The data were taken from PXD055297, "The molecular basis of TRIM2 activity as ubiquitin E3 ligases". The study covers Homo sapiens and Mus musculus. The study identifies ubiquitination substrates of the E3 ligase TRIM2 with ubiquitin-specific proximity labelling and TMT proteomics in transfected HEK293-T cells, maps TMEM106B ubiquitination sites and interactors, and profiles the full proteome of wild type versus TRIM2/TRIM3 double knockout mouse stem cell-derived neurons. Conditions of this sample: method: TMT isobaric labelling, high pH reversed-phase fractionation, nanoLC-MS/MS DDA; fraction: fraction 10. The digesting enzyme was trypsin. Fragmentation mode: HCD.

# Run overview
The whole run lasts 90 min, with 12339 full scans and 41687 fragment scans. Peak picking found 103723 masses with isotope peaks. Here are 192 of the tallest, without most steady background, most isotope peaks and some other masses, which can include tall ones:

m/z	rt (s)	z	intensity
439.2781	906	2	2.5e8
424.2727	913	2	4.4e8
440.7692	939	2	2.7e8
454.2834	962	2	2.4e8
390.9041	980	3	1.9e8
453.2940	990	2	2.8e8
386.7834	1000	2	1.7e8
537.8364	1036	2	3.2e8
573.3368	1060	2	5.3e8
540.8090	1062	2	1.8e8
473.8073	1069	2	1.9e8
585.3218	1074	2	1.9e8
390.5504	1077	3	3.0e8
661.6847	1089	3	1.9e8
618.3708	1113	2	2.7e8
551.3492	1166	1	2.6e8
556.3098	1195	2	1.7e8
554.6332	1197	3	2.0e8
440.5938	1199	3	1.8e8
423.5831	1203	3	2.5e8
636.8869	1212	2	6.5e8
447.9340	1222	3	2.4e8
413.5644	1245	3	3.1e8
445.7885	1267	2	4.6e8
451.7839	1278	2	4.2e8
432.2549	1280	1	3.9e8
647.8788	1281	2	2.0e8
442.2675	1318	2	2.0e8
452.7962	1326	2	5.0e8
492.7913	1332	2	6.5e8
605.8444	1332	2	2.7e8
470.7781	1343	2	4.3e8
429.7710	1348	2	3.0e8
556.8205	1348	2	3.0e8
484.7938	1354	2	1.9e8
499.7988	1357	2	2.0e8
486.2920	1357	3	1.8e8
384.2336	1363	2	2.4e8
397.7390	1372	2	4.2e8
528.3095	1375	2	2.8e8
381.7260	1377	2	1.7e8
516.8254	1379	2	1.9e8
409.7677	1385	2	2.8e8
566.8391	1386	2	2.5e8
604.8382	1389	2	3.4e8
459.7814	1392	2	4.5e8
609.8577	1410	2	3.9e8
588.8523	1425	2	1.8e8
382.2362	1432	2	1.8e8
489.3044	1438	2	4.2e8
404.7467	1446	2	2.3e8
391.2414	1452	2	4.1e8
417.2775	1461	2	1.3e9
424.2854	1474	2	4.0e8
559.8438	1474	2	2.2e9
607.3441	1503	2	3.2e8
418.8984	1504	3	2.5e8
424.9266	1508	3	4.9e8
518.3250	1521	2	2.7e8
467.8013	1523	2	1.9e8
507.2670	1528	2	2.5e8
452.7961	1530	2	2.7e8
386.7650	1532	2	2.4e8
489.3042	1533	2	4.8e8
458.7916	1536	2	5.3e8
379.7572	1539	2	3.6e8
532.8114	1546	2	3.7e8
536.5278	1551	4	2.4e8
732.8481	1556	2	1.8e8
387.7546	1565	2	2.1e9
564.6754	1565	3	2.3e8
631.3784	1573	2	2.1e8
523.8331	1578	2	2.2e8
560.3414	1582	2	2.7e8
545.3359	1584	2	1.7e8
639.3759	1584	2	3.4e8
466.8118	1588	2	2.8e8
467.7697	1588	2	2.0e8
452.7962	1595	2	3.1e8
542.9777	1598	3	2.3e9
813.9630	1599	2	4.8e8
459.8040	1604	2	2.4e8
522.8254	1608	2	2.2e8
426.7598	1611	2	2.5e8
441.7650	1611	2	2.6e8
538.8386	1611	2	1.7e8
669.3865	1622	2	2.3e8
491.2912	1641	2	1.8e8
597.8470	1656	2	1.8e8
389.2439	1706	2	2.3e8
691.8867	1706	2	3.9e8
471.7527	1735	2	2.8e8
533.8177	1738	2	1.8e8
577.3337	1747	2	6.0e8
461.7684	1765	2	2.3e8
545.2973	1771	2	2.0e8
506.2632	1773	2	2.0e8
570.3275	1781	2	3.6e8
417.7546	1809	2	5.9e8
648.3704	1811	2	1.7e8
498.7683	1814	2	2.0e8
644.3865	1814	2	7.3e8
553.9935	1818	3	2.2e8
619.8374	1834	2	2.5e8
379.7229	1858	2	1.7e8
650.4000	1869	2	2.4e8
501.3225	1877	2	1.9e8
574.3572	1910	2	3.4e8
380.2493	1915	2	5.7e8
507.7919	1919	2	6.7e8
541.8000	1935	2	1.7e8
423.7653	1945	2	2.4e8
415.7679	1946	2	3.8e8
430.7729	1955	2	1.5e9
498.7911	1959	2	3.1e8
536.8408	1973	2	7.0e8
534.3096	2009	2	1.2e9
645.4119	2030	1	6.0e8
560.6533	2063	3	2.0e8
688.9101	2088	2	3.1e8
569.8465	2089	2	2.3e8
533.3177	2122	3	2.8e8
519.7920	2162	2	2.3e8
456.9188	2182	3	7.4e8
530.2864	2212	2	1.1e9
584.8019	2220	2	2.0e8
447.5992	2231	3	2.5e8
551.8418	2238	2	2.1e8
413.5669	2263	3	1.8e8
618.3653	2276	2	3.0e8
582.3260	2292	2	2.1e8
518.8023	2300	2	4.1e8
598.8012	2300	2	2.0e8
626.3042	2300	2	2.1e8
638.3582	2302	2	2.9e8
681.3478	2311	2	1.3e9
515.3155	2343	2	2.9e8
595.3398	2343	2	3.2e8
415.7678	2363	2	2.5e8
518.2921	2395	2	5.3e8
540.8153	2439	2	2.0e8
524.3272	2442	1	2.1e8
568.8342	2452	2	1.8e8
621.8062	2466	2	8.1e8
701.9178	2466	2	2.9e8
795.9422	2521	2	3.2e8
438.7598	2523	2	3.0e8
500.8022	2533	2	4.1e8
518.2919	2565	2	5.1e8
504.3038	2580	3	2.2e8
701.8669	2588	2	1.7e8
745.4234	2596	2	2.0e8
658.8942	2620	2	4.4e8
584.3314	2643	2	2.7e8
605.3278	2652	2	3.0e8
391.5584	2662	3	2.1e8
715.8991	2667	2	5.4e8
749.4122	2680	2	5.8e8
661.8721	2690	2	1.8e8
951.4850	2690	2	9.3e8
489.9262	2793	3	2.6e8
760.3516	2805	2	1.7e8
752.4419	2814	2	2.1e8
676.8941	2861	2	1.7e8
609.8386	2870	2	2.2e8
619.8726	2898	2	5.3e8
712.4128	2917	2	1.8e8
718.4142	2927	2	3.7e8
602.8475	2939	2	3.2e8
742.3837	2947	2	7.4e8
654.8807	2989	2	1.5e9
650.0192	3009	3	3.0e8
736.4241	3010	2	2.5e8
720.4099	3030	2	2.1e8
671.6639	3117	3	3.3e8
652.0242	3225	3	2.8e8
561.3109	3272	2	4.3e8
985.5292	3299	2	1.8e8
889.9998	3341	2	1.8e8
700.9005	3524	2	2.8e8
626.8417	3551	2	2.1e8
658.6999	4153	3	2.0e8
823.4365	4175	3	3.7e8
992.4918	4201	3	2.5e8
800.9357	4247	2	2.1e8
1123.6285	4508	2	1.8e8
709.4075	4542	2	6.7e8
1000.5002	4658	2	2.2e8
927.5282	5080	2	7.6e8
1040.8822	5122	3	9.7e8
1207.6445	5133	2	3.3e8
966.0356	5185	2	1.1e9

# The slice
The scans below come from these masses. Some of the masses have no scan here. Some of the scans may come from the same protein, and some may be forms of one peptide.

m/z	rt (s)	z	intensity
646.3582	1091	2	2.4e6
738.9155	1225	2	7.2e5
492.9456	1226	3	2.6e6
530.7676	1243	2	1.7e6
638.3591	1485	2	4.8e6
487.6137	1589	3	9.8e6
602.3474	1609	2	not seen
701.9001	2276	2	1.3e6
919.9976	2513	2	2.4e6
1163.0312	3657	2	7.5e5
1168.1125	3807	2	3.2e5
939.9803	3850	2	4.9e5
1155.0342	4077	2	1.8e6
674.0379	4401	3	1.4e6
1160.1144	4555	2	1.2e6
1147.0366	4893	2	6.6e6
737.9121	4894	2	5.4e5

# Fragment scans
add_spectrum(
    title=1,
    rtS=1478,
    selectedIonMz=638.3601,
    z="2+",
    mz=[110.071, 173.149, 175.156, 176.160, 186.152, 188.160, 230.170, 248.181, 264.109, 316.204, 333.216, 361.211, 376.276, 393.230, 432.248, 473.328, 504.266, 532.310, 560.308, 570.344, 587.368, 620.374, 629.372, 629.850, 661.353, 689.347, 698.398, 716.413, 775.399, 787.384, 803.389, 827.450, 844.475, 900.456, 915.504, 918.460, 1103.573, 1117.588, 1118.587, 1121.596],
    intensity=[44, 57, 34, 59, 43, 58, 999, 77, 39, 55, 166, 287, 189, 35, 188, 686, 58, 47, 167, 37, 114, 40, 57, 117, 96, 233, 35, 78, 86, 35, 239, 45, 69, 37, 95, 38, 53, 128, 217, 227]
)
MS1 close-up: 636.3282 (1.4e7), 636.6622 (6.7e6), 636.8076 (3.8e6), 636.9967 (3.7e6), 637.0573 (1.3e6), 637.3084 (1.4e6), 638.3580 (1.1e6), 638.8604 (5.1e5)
Peptide call: (tmt)-MAQENPK(tmt) (0.99)
Explained peaks: intact tag = 230.170 | y2 = 473.328 | b1 = 361.211 | b5 = 803.389 | b4 = 689.347 | y1 = 376.276 | b2 = 432.248 | b3 = 560.308 | a1 = 333.216 | prec-17^2+ = 629.850 | y3 = 587.368 | a4 = 661.353 | y6 = 915.504 | a5 = 775.399 | y4 = 716.413 | y5 = 844.475 | a3 = 532.310 | y5-17 = 827.450 | y3-17 = 570.344 | b6 = 900.456 | y4-18 = 698.398

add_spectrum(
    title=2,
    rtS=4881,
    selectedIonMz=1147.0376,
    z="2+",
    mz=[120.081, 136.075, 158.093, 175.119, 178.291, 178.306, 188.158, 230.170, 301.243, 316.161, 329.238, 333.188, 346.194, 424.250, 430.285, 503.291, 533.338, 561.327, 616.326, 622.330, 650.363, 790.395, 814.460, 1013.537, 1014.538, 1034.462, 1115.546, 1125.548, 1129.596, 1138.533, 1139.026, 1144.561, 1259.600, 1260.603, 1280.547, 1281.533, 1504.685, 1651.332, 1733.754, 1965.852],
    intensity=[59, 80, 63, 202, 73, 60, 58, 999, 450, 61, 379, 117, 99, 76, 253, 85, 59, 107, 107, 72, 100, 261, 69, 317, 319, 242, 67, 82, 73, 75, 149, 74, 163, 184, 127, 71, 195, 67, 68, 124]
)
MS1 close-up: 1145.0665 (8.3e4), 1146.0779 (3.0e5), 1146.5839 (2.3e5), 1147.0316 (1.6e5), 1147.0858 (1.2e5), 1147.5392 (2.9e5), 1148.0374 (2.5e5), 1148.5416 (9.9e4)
Peptide call: (tmt)-VTMNDEDMDTYVFAVGTR (0.99)
Explained peaks: intact tag = 230.170 | a1 = 301.243 | b1 = 329.238 | y9 iso1 = 1014.538 | y9 = 1013.537 | b5 = 790.395 | b2 = 430.285 | b7 = 1034.462 | y1 = 175.119 | y11 iso1 = 1260.603 | y11 = 1259.600 | prec-17^2+ iso1 = 1139.026 | b9 = 1280.547 | y3 = 333.188 | b3 = 561.327 | y6 = 650.363 | y5 = 503.291 | immonium Y = 136.075 | prec-17^2+ = 1138.533 | y1-17 = 158.093 | y3-17 = 316.161 | immonium F = 120.081 | a3 = 533.338

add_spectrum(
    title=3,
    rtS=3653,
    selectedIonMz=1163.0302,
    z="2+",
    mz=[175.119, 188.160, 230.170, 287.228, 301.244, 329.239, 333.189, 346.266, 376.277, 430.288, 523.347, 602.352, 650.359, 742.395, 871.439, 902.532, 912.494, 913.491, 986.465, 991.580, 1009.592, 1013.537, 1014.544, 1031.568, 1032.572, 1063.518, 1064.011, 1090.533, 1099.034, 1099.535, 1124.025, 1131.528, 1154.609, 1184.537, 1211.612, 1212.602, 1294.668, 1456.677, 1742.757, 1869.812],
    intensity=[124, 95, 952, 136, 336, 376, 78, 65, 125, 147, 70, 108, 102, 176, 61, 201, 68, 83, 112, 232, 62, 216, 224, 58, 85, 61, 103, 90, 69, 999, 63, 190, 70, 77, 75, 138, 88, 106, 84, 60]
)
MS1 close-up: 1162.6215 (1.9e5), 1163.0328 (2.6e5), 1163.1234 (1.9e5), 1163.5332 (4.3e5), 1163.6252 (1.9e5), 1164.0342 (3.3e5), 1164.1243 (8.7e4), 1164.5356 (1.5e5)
Compared with scan 2, this peptide measures about 31.99 Da heavier. The peaks in common include that scan's b1, b2, y1, y3, y6 and y9.
Peptide call: (tmt)-VTM(ox)NDEDM(ox)DTYVFAVGTR (0.90)
Explained peaks: intact tag = 230.170 | b1 = 329.239 | a1 = 301.244 | y9 iso1 = 1014.544 | y9 = 1013.537 | b5-64 = 742.395 | b2 = 430.288 | y1 = 175.119 | b7-64 = 986.465 | y6 = 650.359 | y3 = 333.189 | y11-64 = 1211.612 | y8 = 912.494 | b6-64 = 871.439

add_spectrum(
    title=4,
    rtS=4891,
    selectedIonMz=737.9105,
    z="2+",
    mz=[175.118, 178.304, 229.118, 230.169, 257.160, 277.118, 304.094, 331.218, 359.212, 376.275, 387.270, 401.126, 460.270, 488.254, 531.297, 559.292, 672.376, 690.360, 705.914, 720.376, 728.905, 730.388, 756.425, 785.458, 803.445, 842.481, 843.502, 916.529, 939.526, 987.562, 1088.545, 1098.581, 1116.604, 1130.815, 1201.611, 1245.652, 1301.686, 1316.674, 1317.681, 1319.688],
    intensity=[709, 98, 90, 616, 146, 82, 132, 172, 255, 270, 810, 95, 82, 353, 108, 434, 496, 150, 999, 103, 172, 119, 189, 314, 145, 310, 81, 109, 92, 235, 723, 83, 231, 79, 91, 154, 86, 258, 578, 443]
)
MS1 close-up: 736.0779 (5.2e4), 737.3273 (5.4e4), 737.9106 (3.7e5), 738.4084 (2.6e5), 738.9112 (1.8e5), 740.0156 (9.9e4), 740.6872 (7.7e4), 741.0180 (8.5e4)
Peptide call: (tmt)-EEALLGMDLVR (0.99)
Explained peaks: y3 = 387.270 | b8 = 1088.545 | y1 = 175.118 | intact tag = 230.169 | b4 = 672.376 | b3 = 559.292 | b2 = 488.254 | b5 = 785.458 | b6 = 842.481 | b1 = 359.212 | y9 = 987.562 | y10 = 1116.604 | prec-18^2+ = 728.905 | a1 = 331.218 | y6 = 690.360 | y2-17 = 257.160 | y7 = 803.445 | internal-GMD = 304.094 | y8 = 916.529 | a3 = 531.297 | internal-DL = 229.118

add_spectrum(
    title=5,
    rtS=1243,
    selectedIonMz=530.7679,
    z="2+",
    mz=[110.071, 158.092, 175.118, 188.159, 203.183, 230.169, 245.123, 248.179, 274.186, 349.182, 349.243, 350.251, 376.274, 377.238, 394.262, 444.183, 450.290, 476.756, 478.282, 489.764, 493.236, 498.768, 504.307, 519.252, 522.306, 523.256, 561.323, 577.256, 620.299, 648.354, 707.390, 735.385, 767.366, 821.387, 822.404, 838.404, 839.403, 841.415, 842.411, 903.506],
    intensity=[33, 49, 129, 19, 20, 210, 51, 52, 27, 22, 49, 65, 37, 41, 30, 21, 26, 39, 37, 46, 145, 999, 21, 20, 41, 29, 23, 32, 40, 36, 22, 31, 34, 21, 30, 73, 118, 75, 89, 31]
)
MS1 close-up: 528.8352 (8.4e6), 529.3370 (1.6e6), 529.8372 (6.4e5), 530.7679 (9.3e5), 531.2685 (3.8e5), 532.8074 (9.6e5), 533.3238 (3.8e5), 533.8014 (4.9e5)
Peptide call: (tmt)-FTM(ox)SSSR (0.30) or (tmt)-FTSM(ox)SSR (0.05)
More than one peptide fits the precursor and some of the fragments.
Explained peaks (first sequence): prec-64^2+ = 498.768 | intact tag = 230.169 | y1 = 175.118 | y2-17 = 245.123 | y1-17 = 158.092 | a1 = 349.243 | b1 = 377.238 | y6-64 = 620.299 | b2 = 478.282 | b4-64 = 648.354 | b5-64 = 735.385 | a2 = 450.290 | b3-64 = 561.323 | y3 = 349.182 | y5-64 = 519.252

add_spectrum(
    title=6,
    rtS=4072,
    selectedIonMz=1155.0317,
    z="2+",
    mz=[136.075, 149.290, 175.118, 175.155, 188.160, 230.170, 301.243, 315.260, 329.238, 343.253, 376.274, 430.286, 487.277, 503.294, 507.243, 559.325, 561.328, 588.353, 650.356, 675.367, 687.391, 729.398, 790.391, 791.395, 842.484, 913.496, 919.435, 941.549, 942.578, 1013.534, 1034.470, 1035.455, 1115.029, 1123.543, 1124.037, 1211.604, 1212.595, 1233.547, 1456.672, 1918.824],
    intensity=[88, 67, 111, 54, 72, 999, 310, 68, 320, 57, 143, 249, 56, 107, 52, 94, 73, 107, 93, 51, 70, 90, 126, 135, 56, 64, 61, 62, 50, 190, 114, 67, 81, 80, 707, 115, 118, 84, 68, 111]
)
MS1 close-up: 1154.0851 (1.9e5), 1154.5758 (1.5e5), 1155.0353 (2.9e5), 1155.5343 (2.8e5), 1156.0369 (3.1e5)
Against scan 3, the neutral mass is about 16.00 Da lighter. Recurring here: that scan's b1, b2, y1, y6 and y9.
Peptide call: (tmt)-VTMNDEDM(ox)DTYVFAVGTR (0.99)
Explained peaks: intact tag = 230.170 | b1 = 329.238 | a1 = 301.243 | b2 = 430.286 | y9 = 1013.534 | b5 = 790.391 | y11-64 = 1211.604 | b7 = 1034.470 | y1 = 175.118 | y5 = 503.294 | y6 = 650.356 | immonium Y = 136.075 | b3 = 561.328 | b6 = 919.435 | b4 = 675.367

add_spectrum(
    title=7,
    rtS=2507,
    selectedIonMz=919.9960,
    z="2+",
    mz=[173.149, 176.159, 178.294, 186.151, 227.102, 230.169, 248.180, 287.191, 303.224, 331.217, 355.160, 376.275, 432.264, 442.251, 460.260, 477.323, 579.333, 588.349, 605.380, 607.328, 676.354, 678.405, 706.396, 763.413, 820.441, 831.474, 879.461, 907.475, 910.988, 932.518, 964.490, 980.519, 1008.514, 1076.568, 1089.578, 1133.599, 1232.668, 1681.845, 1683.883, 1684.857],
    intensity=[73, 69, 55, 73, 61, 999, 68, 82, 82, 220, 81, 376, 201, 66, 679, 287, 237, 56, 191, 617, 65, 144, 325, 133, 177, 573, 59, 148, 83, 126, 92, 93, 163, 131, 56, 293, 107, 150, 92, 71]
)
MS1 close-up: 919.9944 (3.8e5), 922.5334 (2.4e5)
Peptide call: (tmt)-TEFVGGSTPEQTK(tmt) (0.99)
Explained peaks: intact tag = 230.169 | b2 = 460.260 | b3 = 607.328 | y5 = 831.474 | y1 = 376.275 | b4 = 706.396 | y9 = 1133.599 | y2 = 477.323 | a3 = 579.333 | b1 = 331.217 | a2 = 432.264 | y3 = 605.380 | b6 = 820.441 | b8 = 1008.514 | b7 = 907.475 | a4 = 678.405 | b5 = 763.413 | y8 = 1076.568 | y6 = 932.518 | y10 = 1232.668 | a8 = 980.519 | prec-18^2+ = 910.988 | a1 = 303.224 | internal-PEQ = 355.160 | b2-18 = 442.251 | internal-PE = 227.102 | y3-17 = 588.349

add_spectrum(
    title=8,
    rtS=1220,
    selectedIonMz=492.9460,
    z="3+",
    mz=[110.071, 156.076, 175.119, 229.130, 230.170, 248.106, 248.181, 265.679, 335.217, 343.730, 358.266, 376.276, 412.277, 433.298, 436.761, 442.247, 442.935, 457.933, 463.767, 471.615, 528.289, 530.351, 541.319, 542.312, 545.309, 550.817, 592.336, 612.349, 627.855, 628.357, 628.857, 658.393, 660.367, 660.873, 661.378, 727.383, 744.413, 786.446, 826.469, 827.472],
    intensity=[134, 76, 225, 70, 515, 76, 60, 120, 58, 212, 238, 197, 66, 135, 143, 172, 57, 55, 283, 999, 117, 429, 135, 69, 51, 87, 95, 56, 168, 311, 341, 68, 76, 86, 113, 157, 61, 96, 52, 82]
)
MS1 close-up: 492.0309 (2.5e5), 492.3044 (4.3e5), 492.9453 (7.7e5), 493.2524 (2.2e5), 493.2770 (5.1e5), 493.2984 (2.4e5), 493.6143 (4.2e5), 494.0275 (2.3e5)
Peptide call: (tmt)-M(ox)VEADRPGK(tmt) (0.99)
Explained peaks: prec-64^3+ = 471.615 | intact tag = 230.170 | y3 = 530.351 | y1-18 = 358.266 | y4^2+ = 343.730 | y1 = 376.276 | b5-64 = 727.383 | y6^2+ = 436.761 | b3-64 = 541.319 | y2 = 433.298 | y3^2+ = 265.679 | y8^2+ = 550.817 | b2-64 = 412.277 | y4-17^2+ = 335.217

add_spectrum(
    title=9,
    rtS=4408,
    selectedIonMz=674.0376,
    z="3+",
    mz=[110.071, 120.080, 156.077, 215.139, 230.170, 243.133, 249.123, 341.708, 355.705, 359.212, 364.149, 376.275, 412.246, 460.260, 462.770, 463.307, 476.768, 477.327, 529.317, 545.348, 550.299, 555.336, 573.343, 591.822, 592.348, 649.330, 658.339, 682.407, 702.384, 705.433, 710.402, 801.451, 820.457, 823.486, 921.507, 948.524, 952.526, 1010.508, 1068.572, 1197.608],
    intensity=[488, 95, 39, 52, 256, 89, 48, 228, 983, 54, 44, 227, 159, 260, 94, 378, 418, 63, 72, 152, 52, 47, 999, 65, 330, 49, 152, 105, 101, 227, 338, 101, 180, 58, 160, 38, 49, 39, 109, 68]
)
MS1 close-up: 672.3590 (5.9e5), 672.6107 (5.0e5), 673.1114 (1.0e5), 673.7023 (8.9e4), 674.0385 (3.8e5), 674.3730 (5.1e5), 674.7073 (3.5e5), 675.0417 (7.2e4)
Peptide call: (tmt)-ETLHLEFTDLESK(tmt) (0.99)
Explained peaks: b3 = 573.343 | b4^2+ = 355.705 | immonium H = 110.071 | b6^2+ = 476.768 | y2 = 463.307 | b4 = 710.402 | y3 = 592.348 | b2 = 460.260 | intact tag = 230.170 | y1 = 376.275 | y4 = 705.433 | y5 = 820.457 | y6 = 921.507 | b5^2+ = 412.246 | b9^2+ = 658.339 | a3 = 545.348 | y7 = 1068.572 | a4 = 682.407 | immonium F = 120.080 | internal-LE = 243.133 | y8 = 1197.608 | b8-18^2+ = 591.822 | b5 = 823.486 | b1 = 359.212 | internal-TL = 215.139 | b7^2+ = 550.299 | b6 = 952.526 | b9-18^2+ = 649.330 | internal-FT = 249.123 | b3-18 = 555.336 | internal-FTD = 364.149

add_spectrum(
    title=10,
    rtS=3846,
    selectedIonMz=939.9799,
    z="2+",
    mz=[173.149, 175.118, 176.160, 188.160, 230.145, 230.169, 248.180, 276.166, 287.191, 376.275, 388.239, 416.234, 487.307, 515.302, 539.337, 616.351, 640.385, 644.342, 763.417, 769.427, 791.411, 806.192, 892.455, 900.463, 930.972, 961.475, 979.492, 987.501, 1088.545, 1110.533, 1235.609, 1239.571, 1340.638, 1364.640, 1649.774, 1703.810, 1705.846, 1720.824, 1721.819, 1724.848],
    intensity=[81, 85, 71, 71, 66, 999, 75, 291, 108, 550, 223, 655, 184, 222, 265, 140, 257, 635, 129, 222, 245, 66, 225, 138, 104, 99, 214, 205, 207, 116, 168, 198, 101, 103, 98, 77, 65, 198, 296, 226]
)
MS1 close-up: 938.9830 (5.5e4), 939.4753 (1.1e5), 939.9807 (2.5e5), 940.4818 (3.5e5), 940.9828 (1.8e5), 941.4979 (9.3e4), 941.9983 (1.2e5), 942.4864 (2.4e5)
Peptide call: (tmt)-GEVEFTSMETYK(tmt) (0.99)
Explained peaks: intact tag = 230.169 | b2 = 416.234 | b4 = 644.342 | y1 = 376.275 | y2 = 539.337 | y3 = 640.385 | b5 = 791.411 | b6 = 892.455 | a2 = 388.239 | y4 = 769.427 | b3 = 515.302 | b7 = 979.492 | y7 = 1088.545 | y6 = 987.501 | b9 = 1239.571 | a3 = 487.307 | y8 = 1235.609 | a4 = 616.351 | y5 = 900.463 | a5 = 763.417 | b8 = 1110.533 | b1 = 287.191 | prec-18^2+ = 930.972 | b7-18 = 961.475

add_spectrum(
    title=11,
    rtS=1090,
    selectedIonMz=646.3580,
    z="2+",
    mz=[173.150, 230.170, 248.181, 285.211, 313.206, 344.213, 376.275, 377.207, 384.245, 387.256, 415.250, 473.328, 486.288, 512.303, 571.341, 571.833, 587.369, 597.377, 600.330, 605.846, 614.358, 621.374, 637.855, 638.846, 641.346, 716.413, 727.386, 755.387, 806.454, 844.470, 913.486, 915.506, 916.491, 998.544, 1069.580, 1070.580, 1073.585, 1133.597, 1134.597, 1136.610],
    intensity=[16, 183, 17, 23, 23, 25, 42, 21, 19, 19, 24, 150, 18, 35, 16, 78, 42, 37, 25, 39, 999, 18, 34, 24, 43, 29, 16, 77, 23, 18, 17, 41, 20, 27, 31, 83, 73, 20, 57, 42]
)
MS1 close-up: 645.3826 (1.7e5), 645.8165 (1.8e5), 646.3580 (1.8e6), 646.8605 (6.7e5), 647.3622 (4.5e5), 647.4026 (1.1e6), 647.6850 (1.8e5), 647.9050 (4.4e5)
Against scan 1, the neutral mass is about 16.00 Da heavier. Shared peaks include that scan's y1, y2, y3, y4, y5 and y6. Moved by the same mass: scan 1's b1 to 377.207.
Peptide call: (tmt)-M(ox)AQENPK(tmt) (0.90)
Explained peaks: prec-64^2+ = 614.358 | intact tag = 230.170 | y2 = 473.328 | b5-64 = 755.387 | b4-64 = 641.346 | y1 = 376.275 | y3 = 587.369 | y6 = 915.506 | b3-64 = 512.303 | y4 = 716.413 | b1 = 377.207 | b2-64 = 384.245 | y5 = 844.470
Likely also present: (tmt)-NAANASASK(tmt) [z=2] - b2 = 415.250 | b3 = 486.288 | b4 = 600.330 | y4 = 621.374 | y6 = 806.454

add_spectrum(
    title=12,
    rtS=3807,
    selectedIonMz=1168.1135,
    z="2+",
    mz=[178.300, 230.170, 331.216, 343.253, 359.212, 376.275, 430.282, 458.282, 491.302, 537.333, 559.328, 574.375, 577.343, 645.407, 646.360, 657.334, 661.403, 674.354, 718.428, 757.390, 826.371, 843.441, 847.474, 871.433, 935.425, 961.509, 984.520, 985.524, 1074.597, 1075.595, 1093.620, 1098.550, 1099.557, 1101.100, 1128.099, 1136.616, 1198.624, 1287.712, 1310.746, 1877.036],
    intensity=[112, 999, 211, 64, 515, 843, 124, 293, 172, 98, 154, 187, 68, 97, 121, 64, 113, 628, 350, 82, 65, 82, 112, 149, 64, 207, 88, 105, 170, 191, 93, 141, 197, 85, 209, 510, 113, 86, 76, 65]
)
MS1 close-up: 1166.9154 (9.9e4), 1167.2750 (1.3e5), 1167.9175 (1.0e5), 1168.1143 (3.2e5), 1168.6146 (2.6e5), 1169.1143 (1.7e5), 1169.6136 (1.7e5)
Peptide call: (tmt)-EVTDM(ox)NLNVINEGGIDK(tmt) (0.99)
Explained peaks: intact tag = 230.170 | y1 = 376.275 | b4 = 674.354 | b1 = 359.212 | y5 = 718.428 | b2 = 458.282 | a1 = 331.216 | y7 = 961.509 | y8 iso1 = 1075.595 | y2 = 491.302 | y8 = 1074.597 | b3 = 559.328 | b6-64 = 871.433 | a2 = 430.282 | a4 = 646.360 | y4 = 661.403 | y6 = 847.474 | b7-64 iso1 = 985.524 | b7-64 = 984.520 | y10 = 1287.712 | b5-64 = 757.390 | b6 = 935.425

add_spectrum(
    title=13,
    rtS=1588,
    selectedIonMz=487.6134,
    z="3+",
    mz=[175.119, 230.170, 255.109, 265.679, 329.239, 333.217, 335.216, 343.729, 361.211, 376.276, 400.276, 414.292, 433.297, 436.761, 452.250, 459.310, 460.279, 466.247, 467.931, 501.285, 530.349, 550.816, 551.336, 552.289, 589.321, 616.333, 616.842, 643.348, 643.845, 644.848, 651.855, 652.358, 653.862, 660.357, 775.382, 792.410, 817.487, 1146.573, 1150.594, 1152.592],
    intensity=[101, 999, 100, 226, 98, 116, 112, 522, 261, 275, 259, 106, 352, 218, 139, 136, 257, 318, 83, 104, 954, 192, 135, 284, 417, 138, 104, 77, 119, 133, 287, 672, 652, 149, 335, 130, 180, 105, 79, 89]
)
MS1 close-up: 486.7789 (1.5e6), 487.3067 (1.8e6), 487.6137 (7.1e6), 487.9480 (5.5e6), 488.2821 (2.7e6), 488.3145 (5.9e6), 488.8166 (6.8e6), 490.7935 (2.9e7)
Compared with scan 8, this peptide measures about 16.00 Da lighter. Shared peaks include scan 8's y1, y2, y3, y3^2+, y4^2+, y6^2+ and y8^2+.
Peptide call: (tmt)-MVEADRPGK(tmt) (0.99)
Explained peaks: intact tag = 230.170 | y3 = 530.349 | y4^2+ = 343.729 | b3 = 589.321 | y2 = 433.297 | b5 = 775.382 | b6^2+ = 466.247 | y1 = 376.276 | b1 = 361.211 | b2 = 460.279 | y3^2+ = 265.679 | y6^2+ = 436.761 | y8^2+ = 550.816 | b4 = 660.357 | a1 = 333.217 | y4-17^2+ = 335.216 | y7^2+ = 501.285

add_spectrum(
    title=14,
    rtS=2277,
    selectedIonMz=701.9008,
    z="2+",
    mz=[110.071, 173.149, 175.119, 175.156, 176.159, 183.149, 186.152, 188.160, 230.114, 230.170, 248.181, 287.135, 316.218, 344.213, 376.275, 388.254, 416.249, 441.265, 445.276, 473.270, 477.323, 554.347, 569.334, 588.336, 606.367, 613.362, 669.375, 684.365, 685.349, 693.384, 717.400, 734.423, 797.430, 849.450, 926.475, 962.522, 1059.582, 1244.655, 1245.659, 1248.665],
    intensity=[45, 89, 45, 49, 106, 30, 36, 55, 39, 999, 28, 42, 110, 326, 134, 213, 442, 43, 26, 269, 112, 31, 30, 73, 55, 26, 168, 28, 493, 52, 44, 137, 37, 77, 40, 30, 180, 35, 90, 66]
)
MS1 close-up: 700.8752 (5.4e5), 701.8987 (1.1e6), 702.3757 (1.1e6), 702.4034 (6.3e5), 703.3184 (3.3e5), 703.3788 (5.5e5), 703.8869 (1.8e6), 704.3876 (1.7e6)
Peptide call: (tmt)-NPLDQETK(tmt) (0.99)
Explained peaks: intact tag = 230.170 | b1 = 344.213 | y7 = 1059.582 | b4 = 669.375 | y4 = 734.423 | y1 = 376.275 | y2 = 477.323 | a1 = 316.218 | y5 = 849.450 | y3 = 606.367 | prec-17^2+ = 693.384 | y4-17 = 717.400 | b2 = 441.265 | b6 = 926.475 | b5 = 797.430 | b3 = 554.347

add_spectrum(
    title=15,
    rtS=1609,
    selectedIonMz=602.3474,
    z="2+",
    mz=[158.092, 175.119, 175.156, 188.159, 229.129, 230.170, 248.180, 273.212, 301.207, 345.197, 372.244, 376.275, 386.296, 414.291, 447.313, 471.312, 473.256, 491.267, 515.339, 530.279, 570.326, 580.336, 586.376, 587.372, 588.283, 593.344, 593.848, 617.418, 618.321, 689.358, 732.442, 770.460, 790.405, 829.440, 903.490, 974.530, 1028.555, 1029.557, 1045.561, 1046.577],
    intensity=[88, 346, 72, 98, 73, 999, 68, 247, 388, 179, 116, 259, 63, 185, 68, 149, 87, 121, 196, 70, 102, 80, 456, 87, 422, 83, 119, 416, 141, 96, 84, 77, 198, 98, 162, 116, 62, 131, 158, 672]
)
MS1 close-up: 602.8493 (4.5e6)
Peptide call: (tmt)-ALTAPSTSAR (0.99)
Explained peaks: intact tag = 230.170 | b4 = 586.376 | b1 = 301.207 | y1 = 175.119 | a1 = 273.212 | y8 = 790.405 | b3 = 515.339 | b2 = 414.291 | y9 = 903.490 | y6 = 618.321 | prec-18^2+ iso1 = 593.848 | y7 = 689.358 | y1-17 = 158.092 | prec-18^2+ = 593.344 | b6 = 770.460 | y2-17 = 229.129 | a2 = 386.296

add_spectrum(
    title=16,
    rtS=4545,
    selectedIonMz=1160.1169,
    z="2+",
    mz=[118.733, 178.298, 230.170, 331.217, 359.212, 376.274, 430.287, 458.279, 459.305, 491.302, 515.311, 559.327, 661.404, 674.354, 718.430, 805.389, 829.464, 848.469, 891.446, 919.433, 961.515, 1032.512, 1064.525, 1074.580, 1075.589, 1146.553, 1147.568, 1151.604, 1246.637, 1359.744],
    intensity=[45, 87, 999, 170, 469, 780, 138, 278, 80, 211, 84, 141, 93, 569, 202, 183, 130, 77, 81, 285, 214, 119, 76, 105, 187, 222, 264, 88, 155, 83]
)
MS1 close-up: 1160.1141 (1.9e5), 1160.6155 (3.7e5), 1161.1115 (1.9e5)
Relative to scan 12, this peptide measures about 15.99 Da lighter. Recurring here: that scan's b3, b4, y1, y2, y4, y5, y7 and y8. Shifted by that mass: that scan's b6 to 919.433.
Peptide call: (tmt)-EVTDMNLNVINEGGIDK(tmt) (0.99)
Explained peaks: intact tag = 230.170 | y1 = 376.274 | b4 = 674.354 | b1 = 359.212 | b6 = 919.433 | b2 = 458.279 | b8 = 1146.553 | y7 = 961.515 | y2 = 491.302 | y5 = 718.430 | b5 = 805.389 | a1 = 331.217 | b3 = 559.327 | a2 = 430.287 | y6-18 = 829.464 | b7 = 1032.512 | y8 = 1074.580 | y4 = 661.404 | prec-17^2+ = 1151.604 | a6 = 891.446

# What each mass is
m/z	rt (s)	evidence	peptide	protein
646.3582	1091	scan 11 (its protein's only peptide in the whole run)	(tmt)-M(ox)AQENPK(tmt)	Sox14 (or a close relative) (rests on one peptide)
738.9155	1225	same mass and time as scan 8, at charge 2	(tmt)-M(ox)VEADRPGK(tmt)	Rbmx (or a close relative)
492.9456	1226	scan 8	(tmt)-M(ox)VEADRPGK(tmt)	Rbmx (or a close relative)
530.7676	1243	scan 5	(tmt)-FTM(ox)SSSR (only a guess)	Rbmx, if the peptide is right
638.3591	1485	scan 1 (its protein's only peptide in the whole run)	(tmt)-MAQENPK(tmt)	Sox14 (or a close relative) (rests on one peptide)
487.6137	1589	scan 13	(tmt)-MVEADRPGK(tmt)	Rbmx (or a close relative)
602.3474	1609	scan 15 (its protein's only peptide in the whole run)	(tmt)-ALTAPSTSAR	Paqr4 (rests on one peptide)
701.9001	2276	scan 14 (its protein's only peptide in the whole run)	(tmt)-NPLDQETK(tmt)	Ift140 (rests on one peptide)
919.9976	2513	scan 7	(tmt)-TEFVGGSTPEQTK(tmt)	Atg2b
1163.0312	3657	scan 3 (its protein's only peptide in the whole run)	(tmt)-VTM(ox)NDEDM(ox)DTYVFAVGTR	Ccdc47 (rests on one peptide)
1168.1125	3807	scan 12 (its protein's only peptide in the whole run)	(tmt)-EVTDM(ox)NLNVINEGGIDK(tmt)	Niban2 (rests on one peptide)
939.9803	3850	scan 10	(tmt)-GEVEFTSMETYK(tmt)	Bdh1
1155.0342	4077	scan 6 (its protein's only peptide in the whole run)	(tmt)-VTMNDEDM(ox)DTYVFAVGTR	Ccdc47 (rests on one peptide)
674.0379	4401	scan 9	(tmt)-ETLHLEFTDLESK(tmt)	Atg2b
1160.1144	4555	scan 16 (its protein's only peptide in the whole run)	(tmt)-EVTDMNLNVINEGGIDK(tmt)	Niban2 (rests on one peptide)
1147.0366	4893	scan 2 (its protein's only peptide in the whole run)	(tmt)-VTMNDEDMDTYVFAVGTR	Ccdc47 (rests on one peptide)
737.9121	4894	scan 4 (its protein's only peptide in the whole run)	(tmt)-EEALLGMDLVR	Scrn3 (rests on one peptide)

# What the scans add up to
- Scans 7 and 9: 2 peptides of Autophagy-related protein 2 homolog B (Atg2b, Q80XK6). These scans cover residues 777-802 of its 2075 residues.